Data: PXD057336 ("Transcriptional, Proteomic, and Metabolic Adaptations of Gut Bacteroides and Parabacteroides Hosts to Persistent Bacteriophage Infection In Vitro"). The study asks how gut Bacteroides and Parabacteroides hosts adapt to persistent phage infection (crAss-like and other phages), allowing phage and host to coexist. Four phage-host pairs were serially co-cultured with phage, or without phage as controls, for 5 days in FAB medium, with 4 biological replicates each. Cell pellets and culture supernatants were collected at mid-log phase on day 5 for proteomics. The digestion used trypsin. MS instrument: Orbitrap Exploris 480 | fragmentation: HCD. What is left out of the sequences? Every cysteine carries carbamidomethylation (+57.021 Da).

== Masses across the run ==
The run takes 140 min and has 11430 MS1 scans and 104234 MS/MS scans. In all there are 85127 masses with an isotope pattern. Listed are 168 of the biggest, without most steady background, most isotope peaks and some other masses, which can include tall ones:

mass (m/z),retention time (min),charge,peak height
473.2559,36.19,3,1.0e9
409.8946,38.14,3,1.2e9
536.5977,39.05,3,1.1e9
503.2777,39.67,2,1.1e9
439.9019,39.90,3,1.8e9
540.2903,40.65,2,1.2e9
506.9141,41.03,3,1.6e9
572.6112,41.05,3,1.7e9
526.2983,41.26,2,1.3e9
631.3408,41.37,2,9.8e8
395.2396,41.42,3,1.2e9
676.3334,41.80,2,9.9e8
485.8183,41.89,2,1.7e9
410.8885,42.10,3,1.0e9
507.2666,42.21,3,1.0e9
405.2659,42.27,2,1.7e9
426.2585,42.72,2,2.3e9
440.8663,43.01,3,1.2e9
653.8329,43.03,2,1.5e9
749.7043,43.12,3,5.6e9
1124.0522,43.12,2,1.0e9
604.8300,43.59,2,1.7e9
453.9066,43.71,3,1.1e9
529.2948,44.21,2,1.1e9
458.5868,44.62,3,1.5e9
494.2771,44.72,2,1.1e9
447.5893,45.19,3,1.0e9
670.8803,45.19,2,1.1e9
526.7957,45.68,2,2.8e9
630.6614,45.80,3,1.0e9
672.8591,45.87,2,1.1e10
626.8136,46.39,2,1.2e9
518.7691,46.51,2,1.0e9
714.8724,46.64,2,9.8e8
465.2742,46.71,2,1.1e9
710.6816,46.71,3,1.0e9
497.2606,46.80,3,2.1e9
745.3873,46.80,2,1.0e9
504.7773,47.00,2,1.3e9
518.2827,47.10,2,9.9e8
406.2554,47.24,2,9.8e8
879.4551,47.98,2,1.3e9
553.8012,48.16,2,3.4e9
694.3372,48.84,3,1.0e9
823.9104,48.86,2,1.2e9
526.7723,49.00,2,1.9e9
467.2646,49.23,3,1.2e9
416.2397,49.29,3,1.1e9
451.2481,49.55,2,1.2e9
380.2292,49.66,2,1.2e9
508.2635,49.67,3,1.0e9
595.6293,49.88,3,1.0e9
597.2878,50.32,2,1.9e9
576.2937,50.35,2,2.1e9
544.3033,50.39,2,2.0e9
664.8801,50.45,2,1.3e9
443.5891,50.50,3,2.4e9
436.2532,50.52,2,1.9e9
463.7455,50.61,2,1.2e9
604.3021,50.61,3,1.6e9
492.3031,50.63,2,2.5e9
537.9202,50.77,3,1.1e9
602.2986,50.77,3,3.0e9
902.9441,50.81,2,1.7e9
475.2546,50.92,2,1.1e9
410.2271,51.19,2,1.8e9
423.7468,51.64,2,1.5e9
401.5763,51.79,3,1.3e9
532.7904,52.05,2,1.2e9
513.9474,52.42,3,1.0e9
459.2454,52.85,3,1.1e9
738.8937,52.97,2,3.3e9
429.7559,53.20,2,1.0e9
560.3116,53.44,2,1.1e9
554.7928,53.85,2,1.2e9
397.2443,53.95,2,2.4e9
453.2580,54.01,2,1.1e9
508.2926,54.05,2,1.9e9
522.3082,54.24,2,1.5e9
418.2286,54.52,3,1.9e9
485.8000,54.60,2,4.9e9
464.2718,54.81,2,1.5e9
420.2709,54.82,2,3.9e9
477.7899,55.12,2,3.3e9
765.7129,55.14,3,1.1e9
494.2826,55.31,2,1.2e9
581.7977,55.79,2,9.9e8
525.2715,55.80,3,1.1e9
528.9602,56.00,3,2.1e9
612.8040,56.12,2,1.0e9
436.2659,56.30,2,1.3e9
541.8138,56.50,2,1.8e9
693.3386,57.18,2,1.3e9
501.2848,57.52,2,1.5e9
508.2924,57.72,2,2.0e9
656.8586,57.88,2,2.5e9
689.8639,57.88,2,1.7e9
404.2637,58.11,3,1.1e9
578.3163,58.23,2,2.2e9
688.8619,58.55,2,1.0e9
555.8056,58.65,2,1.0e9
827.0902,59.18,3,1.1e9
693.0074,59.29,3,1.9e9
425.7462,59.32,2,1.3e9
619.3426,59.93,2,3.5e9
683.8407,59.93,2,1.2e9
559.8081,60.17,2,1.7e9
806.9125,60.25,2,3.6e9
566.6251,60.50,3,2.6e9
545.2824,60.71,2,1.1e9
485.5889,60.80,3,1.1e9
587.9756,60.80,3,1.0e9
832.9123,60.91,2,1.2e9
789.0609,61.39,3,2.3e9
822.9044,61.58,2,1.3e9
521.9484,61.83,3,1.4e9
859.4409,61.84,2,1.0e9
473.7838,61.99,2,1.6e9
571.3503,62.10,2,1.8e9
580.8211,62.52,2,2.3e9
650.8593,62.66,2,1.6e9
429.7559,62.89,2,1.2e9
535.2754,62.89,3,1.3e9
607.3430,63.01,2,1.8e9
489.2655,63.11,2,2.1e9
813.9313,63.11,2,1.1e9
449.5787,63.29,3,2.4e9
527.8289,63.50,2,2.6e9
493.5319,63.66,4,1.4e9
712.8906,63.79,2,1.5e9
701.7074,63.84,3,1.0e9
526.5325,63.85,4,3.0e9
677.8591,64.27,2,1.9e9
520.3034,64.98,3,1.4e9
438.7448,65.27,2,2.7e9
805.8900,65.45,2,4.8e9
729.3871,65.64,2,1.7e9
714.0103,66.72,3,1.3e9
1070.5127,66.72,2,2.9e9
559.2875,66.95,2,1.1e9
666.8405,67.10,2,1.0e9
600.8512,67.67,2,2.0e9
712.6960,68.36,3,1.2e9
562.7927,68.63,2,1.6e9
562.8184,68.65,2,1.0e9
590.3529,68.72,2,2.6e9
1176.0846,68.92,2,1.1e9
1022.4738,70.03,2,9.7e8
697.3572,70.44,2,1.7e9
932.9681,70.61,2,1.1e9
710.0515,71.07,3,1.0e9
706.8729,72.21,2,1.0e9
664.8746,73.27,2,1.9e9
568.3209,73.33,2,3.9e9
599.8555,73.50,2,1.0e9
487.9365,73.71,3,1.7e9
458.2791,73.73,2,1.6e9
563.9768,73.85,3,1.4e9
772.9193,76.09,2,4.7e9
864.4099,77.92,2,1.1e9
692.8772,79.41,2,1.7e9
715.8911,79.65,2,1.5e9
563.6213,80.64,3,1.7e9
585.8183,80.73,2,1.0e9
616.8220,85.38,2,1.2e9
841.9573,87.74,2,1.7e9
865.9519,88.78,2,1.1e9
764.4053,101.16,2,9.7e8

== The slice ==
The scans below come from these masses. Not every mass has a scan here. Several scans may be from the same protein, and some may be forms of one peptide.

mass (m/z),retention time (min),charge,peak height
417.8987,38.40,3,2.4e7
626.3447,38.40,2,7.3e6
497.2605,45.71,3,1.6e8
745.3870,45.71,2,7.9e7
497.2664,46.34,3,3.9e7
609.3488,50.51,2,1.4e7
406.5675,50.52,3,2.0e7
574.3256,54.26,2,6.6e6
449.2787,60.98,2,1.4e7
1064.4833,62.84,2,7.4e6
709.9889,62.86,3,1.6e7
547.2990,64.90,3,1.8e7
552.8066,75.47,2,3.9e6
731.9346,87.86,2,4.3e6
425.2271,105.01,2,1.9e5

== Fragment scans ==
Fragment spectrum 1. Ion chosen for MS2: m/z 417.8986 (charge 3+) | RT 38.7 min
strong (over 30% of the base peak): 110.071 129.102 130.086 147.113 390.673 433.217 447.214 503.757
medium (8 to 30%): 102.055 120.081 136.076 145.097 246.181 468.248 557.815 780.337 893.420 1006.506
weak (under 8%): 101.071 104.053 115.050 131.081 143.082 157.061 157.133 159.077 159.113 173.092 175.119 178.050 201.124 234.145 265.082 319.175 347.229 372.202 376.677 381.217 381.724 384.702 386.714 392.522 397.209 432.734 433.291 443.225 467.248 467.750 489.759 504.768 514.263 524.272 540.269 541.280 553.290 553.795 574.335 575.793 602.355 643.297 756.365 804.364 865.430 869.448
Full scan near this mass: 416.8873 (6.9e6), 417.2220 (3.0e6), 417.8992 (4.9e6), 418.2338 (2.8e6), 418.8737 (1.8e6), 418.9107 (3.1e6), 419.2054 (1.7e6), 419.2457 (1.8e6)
Leading candidate: HGARDENILVK [very strong, 99%]
Protein: 6,7-dimethyl-8-ribityllumazine synthase (ribH, A0A139LV56, Bacteroides intestinalis)
Explained peaks:
102.055 immonium E
110.071 immonium H
129.102 y1-H2O
130.086 y1-NH3
147.113 y1
246.181 y2
390.673 b7++
447.214 b8++
503.757 b9++
553.290 b10++
553.795 b10++ iso1
557.815 y10++
780.337 b7
865.430 a8
893.420 b8
1006.506 b9

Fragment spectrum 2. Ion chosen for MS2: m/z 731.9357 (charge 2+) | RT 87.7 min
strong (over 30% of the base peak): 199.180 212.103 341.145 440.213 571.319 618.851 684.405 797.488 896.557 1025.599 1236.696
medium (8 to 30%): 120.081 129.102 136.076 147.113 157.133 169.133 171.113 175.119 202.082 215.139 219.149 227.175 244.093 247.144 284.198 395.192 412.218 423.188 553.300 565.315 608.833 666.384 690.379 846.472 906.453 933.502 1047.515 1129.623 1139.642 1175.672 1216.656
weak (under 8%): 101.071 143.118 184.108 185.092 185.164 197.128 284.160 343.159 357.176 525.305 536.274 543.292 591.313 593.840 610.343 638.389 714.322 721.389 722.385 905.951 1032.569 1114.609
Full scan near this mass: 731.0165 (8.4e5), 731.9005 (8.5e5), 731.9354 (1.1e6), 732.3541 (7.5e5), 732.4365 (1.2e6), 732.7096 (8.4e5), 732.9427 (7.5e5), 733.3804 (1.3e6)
Leading candidate: IIPNEVLLPEVAR [very strong, 99%]
Protein: Peptidase S24-like protein (HMPREF2531_04315, A0A139KVW8, Bacteroides intestinalis)
Explained peaks:
143.118 VA-CO internal
171.113 VA internal
175.119 y1
184.108 PN-CO internal
199.180 a2
212.103 PN internal
227.175 b2
244.093 NE internal
341.145 PNE internal
343.159 NEV internal
440.213 PNEV internal
553.300 PNEVL internal
571.319 y5
610.343 y11-NH3++
618.851 y11++
638.389 a6
666.384 b6
684.405 y6
797.488 y7
896.557 y8
1025.599 y9
1139.642 y10
1236.696 y11
Probably co-isolated: FVSPVSGVVTSVER, 2+, precursor 731.90. Ions: b2 247.144, y5 591.313, y6 690.379, y8 846.472, y9 933.502, y10 1032.569, y11 1129.623, y12 1216.656

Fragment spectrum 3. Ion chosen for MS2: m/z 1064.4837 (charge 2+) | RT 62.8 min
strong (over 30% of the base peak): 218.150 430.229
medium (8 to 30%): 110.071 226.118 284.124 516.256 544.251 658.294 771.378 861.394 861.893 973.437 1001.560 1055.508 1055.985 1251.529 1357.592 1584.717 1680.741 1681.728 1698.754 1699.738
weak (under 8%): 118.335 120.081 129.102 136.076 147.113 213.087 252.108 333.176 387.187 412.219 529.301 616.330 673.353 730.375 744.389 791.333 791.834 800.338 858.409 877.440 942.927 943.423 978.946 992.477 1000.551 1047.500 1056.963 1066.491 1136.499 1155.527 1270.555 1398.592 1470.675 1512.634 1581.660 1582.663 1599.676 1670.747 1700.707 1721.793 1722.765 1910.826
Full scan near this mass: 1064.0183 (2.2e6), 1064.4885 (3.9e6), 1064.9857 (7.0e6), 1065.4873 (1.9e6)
Leading candidate: ATAYHNLSDYDFNSVPDAK [very strong, 99%]
Protein: 6,7-dimethyl-8-ribityllumazine synthase (ribH, A0A139LV56, Bacteroides intestinalis)
Explained peaks:
110.071 immonium H
120.081 immonium F
129.102 y1-H2O
136.076 immonium Y
147.113 y1
213.087 PD internal
218.150 y2
226.118 b3-H2O
252.108 HN internal
284.124 PDA internal
333.176 y3
412.219 y4-H2O
430.229 y4
516.256 a5
529.301 y5
544.251 b5
616.330 y6
658.294 b6
730.375 y7
771.378 b7
791.333 b14-H2O++
791.834 b14-H2O++ iso1
800.338 b14++
858.409 b8
861.394 y15++
861.893 y15++ iso1
877.440 y8
942.927 y16++
943.423 y16++ iso1
973.437 b9
992.477 y9
1136.499 b10
1155.527 y10
1251.529 b11
1270.555 y11
1357.592 y12
1398.592 b12
1470.675 y13
1512.634 b13
1581.660 b14-H2O
1582.663 b14-H2O iso1
1584.717 y14
1599.676 b14
1670.747 a15
1680.741 b15-H2O
1698.754 b15
1910.826 b17

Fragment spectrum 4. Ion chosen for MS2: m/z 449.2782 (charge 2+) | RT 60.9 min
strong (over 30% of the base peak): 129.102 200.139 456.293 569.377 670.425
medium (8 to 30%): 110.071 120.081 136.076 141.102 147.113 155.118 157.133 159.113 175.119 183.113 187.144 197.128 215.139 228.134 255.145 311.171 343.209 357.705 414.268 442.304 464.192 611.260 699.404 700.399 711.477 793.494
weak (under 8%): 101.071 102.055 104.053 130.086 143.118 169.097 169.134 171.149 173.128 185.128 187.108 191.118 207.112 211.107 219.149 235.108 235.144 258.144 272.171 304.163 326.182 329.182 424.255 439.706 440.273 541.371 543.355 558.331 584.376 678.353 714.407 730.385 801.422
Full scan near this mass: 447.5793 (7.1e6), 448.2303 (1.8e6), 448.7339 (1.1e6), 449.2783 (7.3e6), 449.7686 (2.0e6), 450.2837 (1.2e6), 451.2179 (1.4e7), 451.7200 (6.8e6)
Leading candidate: NLTLIAPR [very strong, 99%]
Protein: Archaeal ATPase (BILFYP9_01683, A0A6N2TQU8, Bacteroides intestinalis)
Explained peaks:
141.102 AP-CO internal
157.133 IA-CO internal
169.097 AP internal
175.119 y1
185.128 IA internal
187.144 LT-CO internal
197.128 LT-H2O internal
200.139 a2
211.107 b2-NH3
215.139 LT internal
228.134 b2
255.145 y2-NH3
272.171 y2
311.171 b3-H2O
326.182 y3-NH3
329.182 b3
343.209 y3
424.255 b4-H2O
440.273 parent-H2O++
456.293 y4
569.377 y5
670.425 y6

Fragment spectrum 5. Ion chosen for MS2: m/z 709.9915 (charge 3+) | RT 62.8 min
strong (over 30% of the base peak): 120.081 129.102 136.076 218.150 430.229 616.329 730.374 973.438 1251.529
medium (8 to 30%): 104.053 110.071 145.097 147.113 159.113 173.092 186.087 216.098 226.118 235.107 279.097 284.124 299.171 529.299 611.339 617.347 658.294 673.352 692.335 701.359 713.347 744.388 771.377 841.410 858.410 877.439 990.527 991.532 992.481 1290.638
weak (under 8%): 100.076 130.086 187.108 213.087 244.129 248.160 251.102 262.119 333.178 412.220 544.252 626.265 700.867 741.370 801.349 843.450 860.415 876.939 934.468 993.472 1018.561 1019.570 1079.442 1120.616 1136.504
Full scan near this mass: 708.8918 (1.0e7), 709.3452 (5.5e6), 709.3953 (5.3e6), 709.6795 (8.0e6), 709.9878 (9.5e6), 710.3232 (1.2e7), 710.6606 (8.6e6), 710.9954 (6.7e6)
Same neutral mass as scan 3, in a different charge state and at about the same time. Recurring here: scan 3's y1, y2, y3, y4, y5, y6, y7 and y8.
Leading candidate: ATAYHNLSDYDFNSVPDAK [very strong, 99%]
Protein: 6,7-dimethyl-8-ribityllumazine synthase (ribH, A0A139LV56, Bacteroides intestinalis)
Explained peaks:
110.071 immonium H
120.081 immonium F
129.102 y1-H2O
130.086 y1-NH3
136.076 immonium Y
145.097 a2
147.113 y1
159.113 SV-CO internal
173.092 b2
187.108 SV internal
213.087 PD internal
218.150 y2
226.118 b3-H2O
235.107 AY internal
244.129 b3
251.102 DY-CO internal
262.119 FN internal
279.097 DY internal
284.124 PDA internal
333.178 y3
412.220 y4-H2O
430.229 y4
529.299 y5
544.252 b5
616.329 y6
626.265 b11++
658.294 b6
713.347 y7-NH3
730.374 y7
771.377 b7
858.410 b8
860.415 y8-NH3
877.439 y8
973.438 b9
1136.504 b10
1251.529 b11

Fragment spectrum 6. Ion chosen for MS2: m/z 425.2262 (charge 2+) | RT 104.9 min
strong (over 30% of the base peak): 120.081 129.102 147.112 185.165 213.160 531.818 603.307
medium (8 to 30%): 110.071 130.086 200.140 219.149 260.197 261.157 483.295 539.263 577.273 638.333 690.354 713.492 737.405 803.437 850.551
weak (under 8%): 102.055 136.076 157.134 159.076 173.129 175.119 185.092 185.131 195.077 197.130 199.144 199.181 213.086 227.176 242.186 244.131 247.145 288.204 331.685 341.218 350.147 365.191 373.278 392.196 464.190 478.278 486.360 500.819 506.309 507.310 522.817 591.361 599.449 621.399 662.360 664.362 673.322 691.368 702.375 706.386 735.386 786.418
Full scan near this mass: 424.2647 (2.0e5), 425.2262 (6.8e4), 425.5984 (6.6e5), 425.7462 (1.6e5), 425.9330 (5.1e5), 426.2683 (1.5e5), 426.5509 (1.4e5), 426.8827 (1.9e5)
Leading candidate: unidentified

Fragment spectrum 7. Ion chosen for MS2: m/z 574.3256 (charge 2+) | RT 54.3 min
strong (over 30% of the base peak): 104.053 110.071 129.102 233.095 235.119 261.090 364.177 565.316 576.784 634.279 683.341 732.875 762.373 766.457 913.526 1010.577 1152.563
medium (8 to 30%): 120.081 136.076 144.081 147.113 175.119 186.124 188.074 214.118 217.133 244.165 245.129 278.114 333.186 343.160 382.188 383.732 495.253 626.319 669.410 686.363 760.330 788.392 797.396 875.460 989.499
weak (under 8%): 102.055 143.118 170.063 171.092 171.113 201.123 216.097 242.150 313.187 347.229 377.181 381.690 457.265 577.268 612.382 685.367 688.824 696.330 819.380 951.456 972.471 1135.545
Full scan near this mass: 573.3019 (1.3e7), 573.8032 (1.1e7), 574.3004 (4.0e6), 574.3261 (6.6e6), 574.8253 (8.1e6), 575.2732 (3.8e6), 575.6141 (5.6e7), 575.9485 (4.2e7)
Leading candidate: no peptide assigned

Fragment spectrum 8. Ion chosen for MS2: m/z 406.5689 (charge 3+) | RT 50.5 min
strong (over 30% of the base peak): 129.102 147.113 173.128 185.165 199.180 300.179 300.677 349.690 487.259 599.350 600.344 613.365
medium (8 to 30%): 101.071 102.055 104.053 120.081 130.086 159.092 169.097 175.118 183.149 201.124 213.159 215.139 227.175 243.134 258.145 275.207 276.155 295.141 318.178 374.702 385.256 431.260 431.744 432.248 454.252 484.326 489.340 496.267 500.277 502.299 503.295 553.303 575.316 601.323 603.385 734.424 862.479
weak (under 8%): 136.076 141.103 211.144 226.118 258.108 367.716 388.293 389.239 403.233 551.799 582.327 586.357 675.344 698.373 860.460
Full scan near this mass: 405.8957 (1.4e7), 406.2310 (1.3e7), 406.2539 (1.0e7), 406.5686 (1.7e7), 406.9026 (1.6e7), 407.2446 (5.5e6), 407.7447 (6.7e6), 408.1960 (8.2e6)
Leading candidate: LLEGAMNTLKK [very strong, 99%]
Protein: 6,7-dimethyl-8-ribityllumazine synthase (ribH, A0A139LV56, Bacteroides intestinalis)
Explained peaks:
102.055 immonium E
104.053 immonium M
129.102 y1-H2O
130.086 y1-NH3
147.113 y1
199.180 a2
227.175 b2
258.108 EGA internal
275.207 y2
367.716 y6++
388.293 y3
403.233 y7++
431.744 y8++
432.248 y8++ iso1
487.259 y9-H2O++
489.340 y4
496.267 y9++
586.357 y5-NH3
603.385 y5
734.424 y6
862.479 y8

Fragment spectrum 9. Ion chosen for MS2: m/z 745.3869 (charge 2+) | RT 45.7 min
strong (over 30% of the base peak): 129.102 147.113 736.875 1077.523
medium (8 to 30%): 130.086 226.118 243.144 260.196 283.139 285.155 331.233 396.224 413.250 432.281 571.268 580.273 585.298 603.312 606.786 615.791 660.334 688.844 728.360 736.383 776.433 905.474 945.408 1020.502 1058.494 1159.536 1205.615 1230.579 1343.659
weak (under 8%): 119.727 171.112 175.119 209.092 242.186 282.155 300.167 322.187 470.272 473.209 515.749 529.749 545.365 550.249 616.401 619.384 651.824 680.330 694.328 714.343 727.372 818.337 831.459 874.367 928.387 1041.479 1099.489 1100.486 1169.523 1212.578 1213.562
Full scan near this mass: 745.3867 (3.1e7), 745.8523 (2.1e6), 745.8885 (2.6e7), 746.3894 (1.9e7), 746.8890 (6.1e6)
Leading candidate: LGNKGDECAITAIK [very strong, 99%]
Protein: 6,7-dimethyl-8-ribityllumazine synthase (ribH, A0A139LV56, Bacteroides intestinalis)
Explained peaks:
129.102 y1-H2O
130.086 y1-NH3
147.113 y1
171.112 b2
242.186 y2-H2O
243.144 NK internal
260.196 y2
285.155 b3
300.167 GNK internal
331.233 y3
396.224 b4-NH3
413.250 b4
432.281 y4
470.272 b5
473.209 b9++
529.749 b10++
545.365 y5
571.268 b11-H2O++
580.273 b11++
585.298 b6
603.312 y11++
606.786 b12-H2O++
615.791 b12++
616.401 y6
651.824 y12-NH3++
660.334 y12++
680.330 y13-NH3++
688.844 y13++
714.343 b7
736.383 parent-H2O++
736.875 parent-NH3++
776.433 y7
874.367 b8
905.474 y8
928.387 b9-NH3
945.408 b9
1020.502 y9
1058.494 b10
1077.523 y10
1159.536 b11
1205.615 y11
1230.579 b12
1343.659 b13

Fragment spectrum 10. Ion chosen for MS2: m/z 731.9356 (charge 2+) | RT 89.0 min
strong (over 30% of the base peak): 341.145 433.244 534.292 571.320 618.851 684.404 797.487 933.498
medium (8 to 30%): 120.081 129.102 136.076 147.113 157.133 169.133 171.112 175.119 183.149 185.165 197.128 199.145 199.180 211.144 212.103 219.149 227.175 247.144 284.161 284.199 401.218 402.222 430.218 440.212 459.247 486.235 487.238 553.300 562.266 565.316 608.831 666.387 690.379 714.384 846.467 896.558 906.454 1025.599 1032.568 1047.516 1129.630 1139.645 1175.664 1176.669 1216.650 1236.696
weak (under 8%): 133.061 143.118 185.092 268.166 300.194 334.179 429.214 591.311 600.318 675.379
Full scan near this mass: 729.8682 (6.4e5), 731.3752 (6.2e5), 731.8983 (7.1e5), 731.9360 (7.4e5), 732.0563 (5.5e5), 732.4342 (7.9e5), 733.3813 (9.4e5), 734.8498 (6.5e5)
Same precursor as scan 2. Recurring here: that scan's y5, y6, y7, y8, y9, y10, y11 and y11++.
Leading candidate: IIPNEVLLPEVAR [very strong, 99%]
Protein: Peptidase S24-like protein (HMPREF2531_04315, A0A139KVW8, Bacteroides intestinalis)
Explained peaks:
175.119 y1
199.180 a2
227.175 b2
341.145 PNE internal
440.212 PNEV internal
553.300 PNEVL internal
571.320 y5
618.851 y11++
666.387 b6
684.404 y6
797.487 y7
896.558 y8
1025.599 y9
1139.645 y10
1236.696 y11
Probably co-isolated: FVSPVSGVVTSVER, 2+, precursor 731.90. Ions: b2 247.144, b3 334.179, y5 591.311, y6 690.379, y8 846.467, y9 933.498, y10 1032.568, y11 1129.630, y12 1216.650

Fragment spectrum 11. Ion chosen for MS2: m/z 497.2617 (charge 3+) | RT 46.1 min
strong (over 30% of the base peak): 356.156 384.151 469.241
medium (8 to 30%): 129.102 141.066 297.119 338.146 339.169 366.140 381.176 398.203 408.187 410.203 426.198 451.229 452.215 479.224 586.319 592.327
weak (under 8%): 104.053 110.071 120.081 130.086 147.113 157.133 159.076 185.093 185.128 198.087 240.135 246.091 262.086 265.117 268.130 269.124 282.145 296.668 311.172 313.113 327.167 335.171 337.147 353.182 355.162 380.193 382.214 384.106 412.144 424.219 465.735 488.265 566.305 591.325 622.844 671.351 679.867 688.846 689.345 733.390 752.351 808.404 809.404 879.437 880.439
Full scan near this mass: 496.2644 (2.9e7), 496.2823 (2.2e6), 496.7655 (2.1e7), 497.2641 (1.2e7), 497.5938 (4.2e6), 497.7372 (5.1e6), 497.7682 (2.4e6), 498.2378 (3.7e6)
Leading candidate: MNLSNLKPAEGSTK [moderate, 75%]
Protein: Large ribosomal subunit protein uL15 (rplO, A0A139L2T5, Bacteroides intestinalis), if the peptide is right
Explained peaks:
104.053 immonium M
129.102 y1-H2O
130.086 y1-NH3
147.113 y1
246.091 b2
566.305 y11++
622.844 y12++
671.351 y13-NH3++
679.867 y13++
689.345 y7

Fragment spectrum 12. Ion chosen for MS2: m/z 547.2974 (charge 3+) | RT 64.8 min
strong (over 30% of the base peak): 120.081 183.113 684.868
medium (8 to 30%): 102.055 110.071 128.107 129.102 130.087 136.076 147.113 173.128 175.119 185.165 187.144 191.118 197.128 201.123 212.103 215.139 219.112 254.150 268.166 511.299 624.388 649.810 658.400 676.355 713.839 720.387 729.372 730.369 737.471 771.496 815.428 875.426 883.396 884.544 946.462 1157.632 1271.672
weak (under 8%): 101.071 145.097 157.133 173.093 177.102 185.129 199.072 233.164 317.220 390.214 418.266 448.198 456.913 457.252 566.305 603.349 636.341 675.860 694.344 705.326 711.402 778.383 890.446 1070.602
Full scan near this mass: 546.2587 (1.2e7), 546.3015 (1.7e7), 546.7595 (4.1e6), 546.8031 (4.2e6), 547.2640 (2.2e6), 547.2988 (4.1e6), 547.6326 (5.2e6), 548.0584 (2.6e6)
Leading candidate: VTAPNSGEFILGHGLK [very strong, 99%]
Protein: Archaeal ATPase (BILFYP9_01683, A0A6N2TQU8, Bacteroides intestinalis)
Explained peaks:
102.055 immonium E
110.071 immonium H
120.081 immonium F
129.102 y1-H2O
130.087 y1-NH3
145.097 TA-CO internal
147.113 y1
173.093 TA internal
173.128 a2
183.113 b2-H2O
201.123 b2
212.103 PN internal
254.150 b3-H2O
317.220 y3
456.913 y13+++
457.252 y13+++ iso1
511.299 y5
624.388 y6
636.341 y12++
675.860 y13-H2O++
676.355 y13-NH3++
684.868 y13++
720.387 y14++
737.471 y7
884.544 y8
1070.602 y10
1157.632 y11
1271.672 y12

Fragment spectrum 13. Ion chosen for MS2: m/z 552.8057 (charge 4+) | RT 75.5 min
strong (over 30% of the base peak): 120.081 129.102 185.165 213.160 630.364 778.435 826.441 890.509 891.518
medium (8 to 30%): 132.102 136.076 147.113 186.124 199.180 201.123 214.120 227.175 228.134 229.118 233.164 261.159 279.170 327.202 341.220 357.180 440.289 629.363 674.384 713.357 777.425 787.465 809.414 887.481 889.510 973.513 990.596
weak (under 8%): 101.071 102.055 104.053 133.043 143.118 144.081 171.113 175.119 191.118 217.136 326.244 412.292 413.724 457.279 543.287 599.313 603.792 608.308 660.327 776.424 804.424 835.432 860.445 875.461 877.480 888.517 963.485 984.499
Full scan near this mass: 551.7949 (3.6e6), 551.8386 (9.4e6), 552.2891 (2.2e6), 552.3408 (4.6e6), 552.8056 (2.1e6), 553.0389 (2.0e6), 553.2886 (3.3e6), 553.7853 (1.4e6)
Leading candidate: no reliable match

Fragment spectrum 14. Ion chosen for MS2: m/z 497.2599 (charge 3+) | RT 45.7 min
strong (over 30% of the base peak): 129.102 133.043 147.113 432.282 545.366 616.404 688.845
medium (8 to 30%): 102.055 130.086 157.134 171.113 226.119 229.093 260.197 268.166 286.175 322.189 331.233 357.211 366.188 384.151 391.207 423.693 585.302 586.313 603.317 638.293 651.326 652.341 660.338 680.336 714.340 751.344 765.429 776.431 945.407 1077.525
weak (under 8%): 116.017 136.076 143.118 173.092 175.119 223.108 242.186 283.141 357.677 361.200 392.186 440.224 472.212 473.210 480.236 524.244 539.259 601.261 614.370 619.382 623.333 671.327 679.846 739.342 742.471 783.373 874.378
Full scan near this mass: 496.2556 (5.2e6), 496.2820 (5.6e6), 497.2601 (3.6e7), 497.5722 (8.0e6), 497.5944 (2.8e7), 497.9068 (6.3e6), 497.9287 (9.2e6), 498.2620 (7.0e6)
Same neutral mass as scan 9, at another charge and at about the same time. Recurring here: that scan's y4, y5, y6, y7, y10, y11++, y12++ and y13++.
Leading candidate: LGNKGDECAITAIK [very strong, 99%]
Protein: 6,7-dimethyl-8-ribityllumazine synthase (ribH, A0A139LV56, Bacteroides intestinalis)
Explained peaks:
102.055 immonium E
129.102 y1-H2O
130.086 y1-NH3
133.043 immonium C(cam)
143.118 a2
147.113 y1
171.113 b2
173.092 TA internal
242.186 y2-H2O
260.197 y2
268.166 AIT-H2O internal
286.175 AIT internal
331.233 y3
357.211 AITA internal
357.677 b7++
432.282 y4
473.210 b9++
539.259 y10++
545.366 y5
585.302 b6
603.317 y11++
616.404 y6
651.326 y12-H2O++
660.338 y12++
679.846 y13-H2O++
680.336 y13-NH3++
688.845 y13++
714.340 b7
776.431 y7
874.378 b8
945.407 b9
1077.525 y10

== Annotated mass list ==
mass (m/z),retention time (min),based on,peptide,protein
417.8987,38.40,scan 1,HGARDENILVK,ribH
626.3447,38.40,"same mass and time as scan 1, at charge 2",HGARDENILVK,ribH
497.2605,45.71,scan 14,LGNKGDECAITAIK,ribH
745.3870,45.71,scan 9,LGNKGDECAITAIK,ribH
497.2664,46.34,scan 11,MNLSNLKPAEGSTK (uncertain),"rplO, if the peptide is right"
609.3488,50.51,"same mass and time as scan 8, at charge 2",LLEGAMNTLKK,ribH
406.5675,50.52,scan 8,LLEGAMNTLKK,ribH
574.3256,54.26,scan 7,unlabelled,-
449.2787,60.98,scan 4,NLTLIAPR,Archaeal ATPase (A0A6N2TQU8)
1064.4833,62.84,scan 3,ATAYHNLSDYDFNSVPDAK,ribH
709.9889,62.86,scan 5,ATAYHNLSDYDFNSVPDAK,ribH
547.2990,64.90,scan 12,VTAPNSGEFILGHGLK,Archaeal ATPase (A0A6N2TQU8)
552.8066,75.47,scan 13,unlabelled,-
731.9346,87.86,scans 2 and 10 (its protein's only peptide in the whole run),IIPNEVLLPEVAR,Peptidase S24-like protein (A0A139KVW8) (rests on one peptide)
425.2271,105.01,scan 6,unlabelled,-

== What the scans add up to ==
- Scans 1, 3, 5, 8, 9 and 14: 4 peptides of 6,7-dimethyl-8-ribityllumazine synthase (ribH, A0A139LV56, Bacteroides intestinalis). These scans cover residues 2-20, 39-60 and 141-154 of its 164 residues.
- Scans 4 and 12: 2 peptides of Archaeal ATPase (BILFYP9_01683, A0A6N2TQU8, Bacteroides intestinalis). These scans cover residues 45-52 and 327-342 of its 381 residues.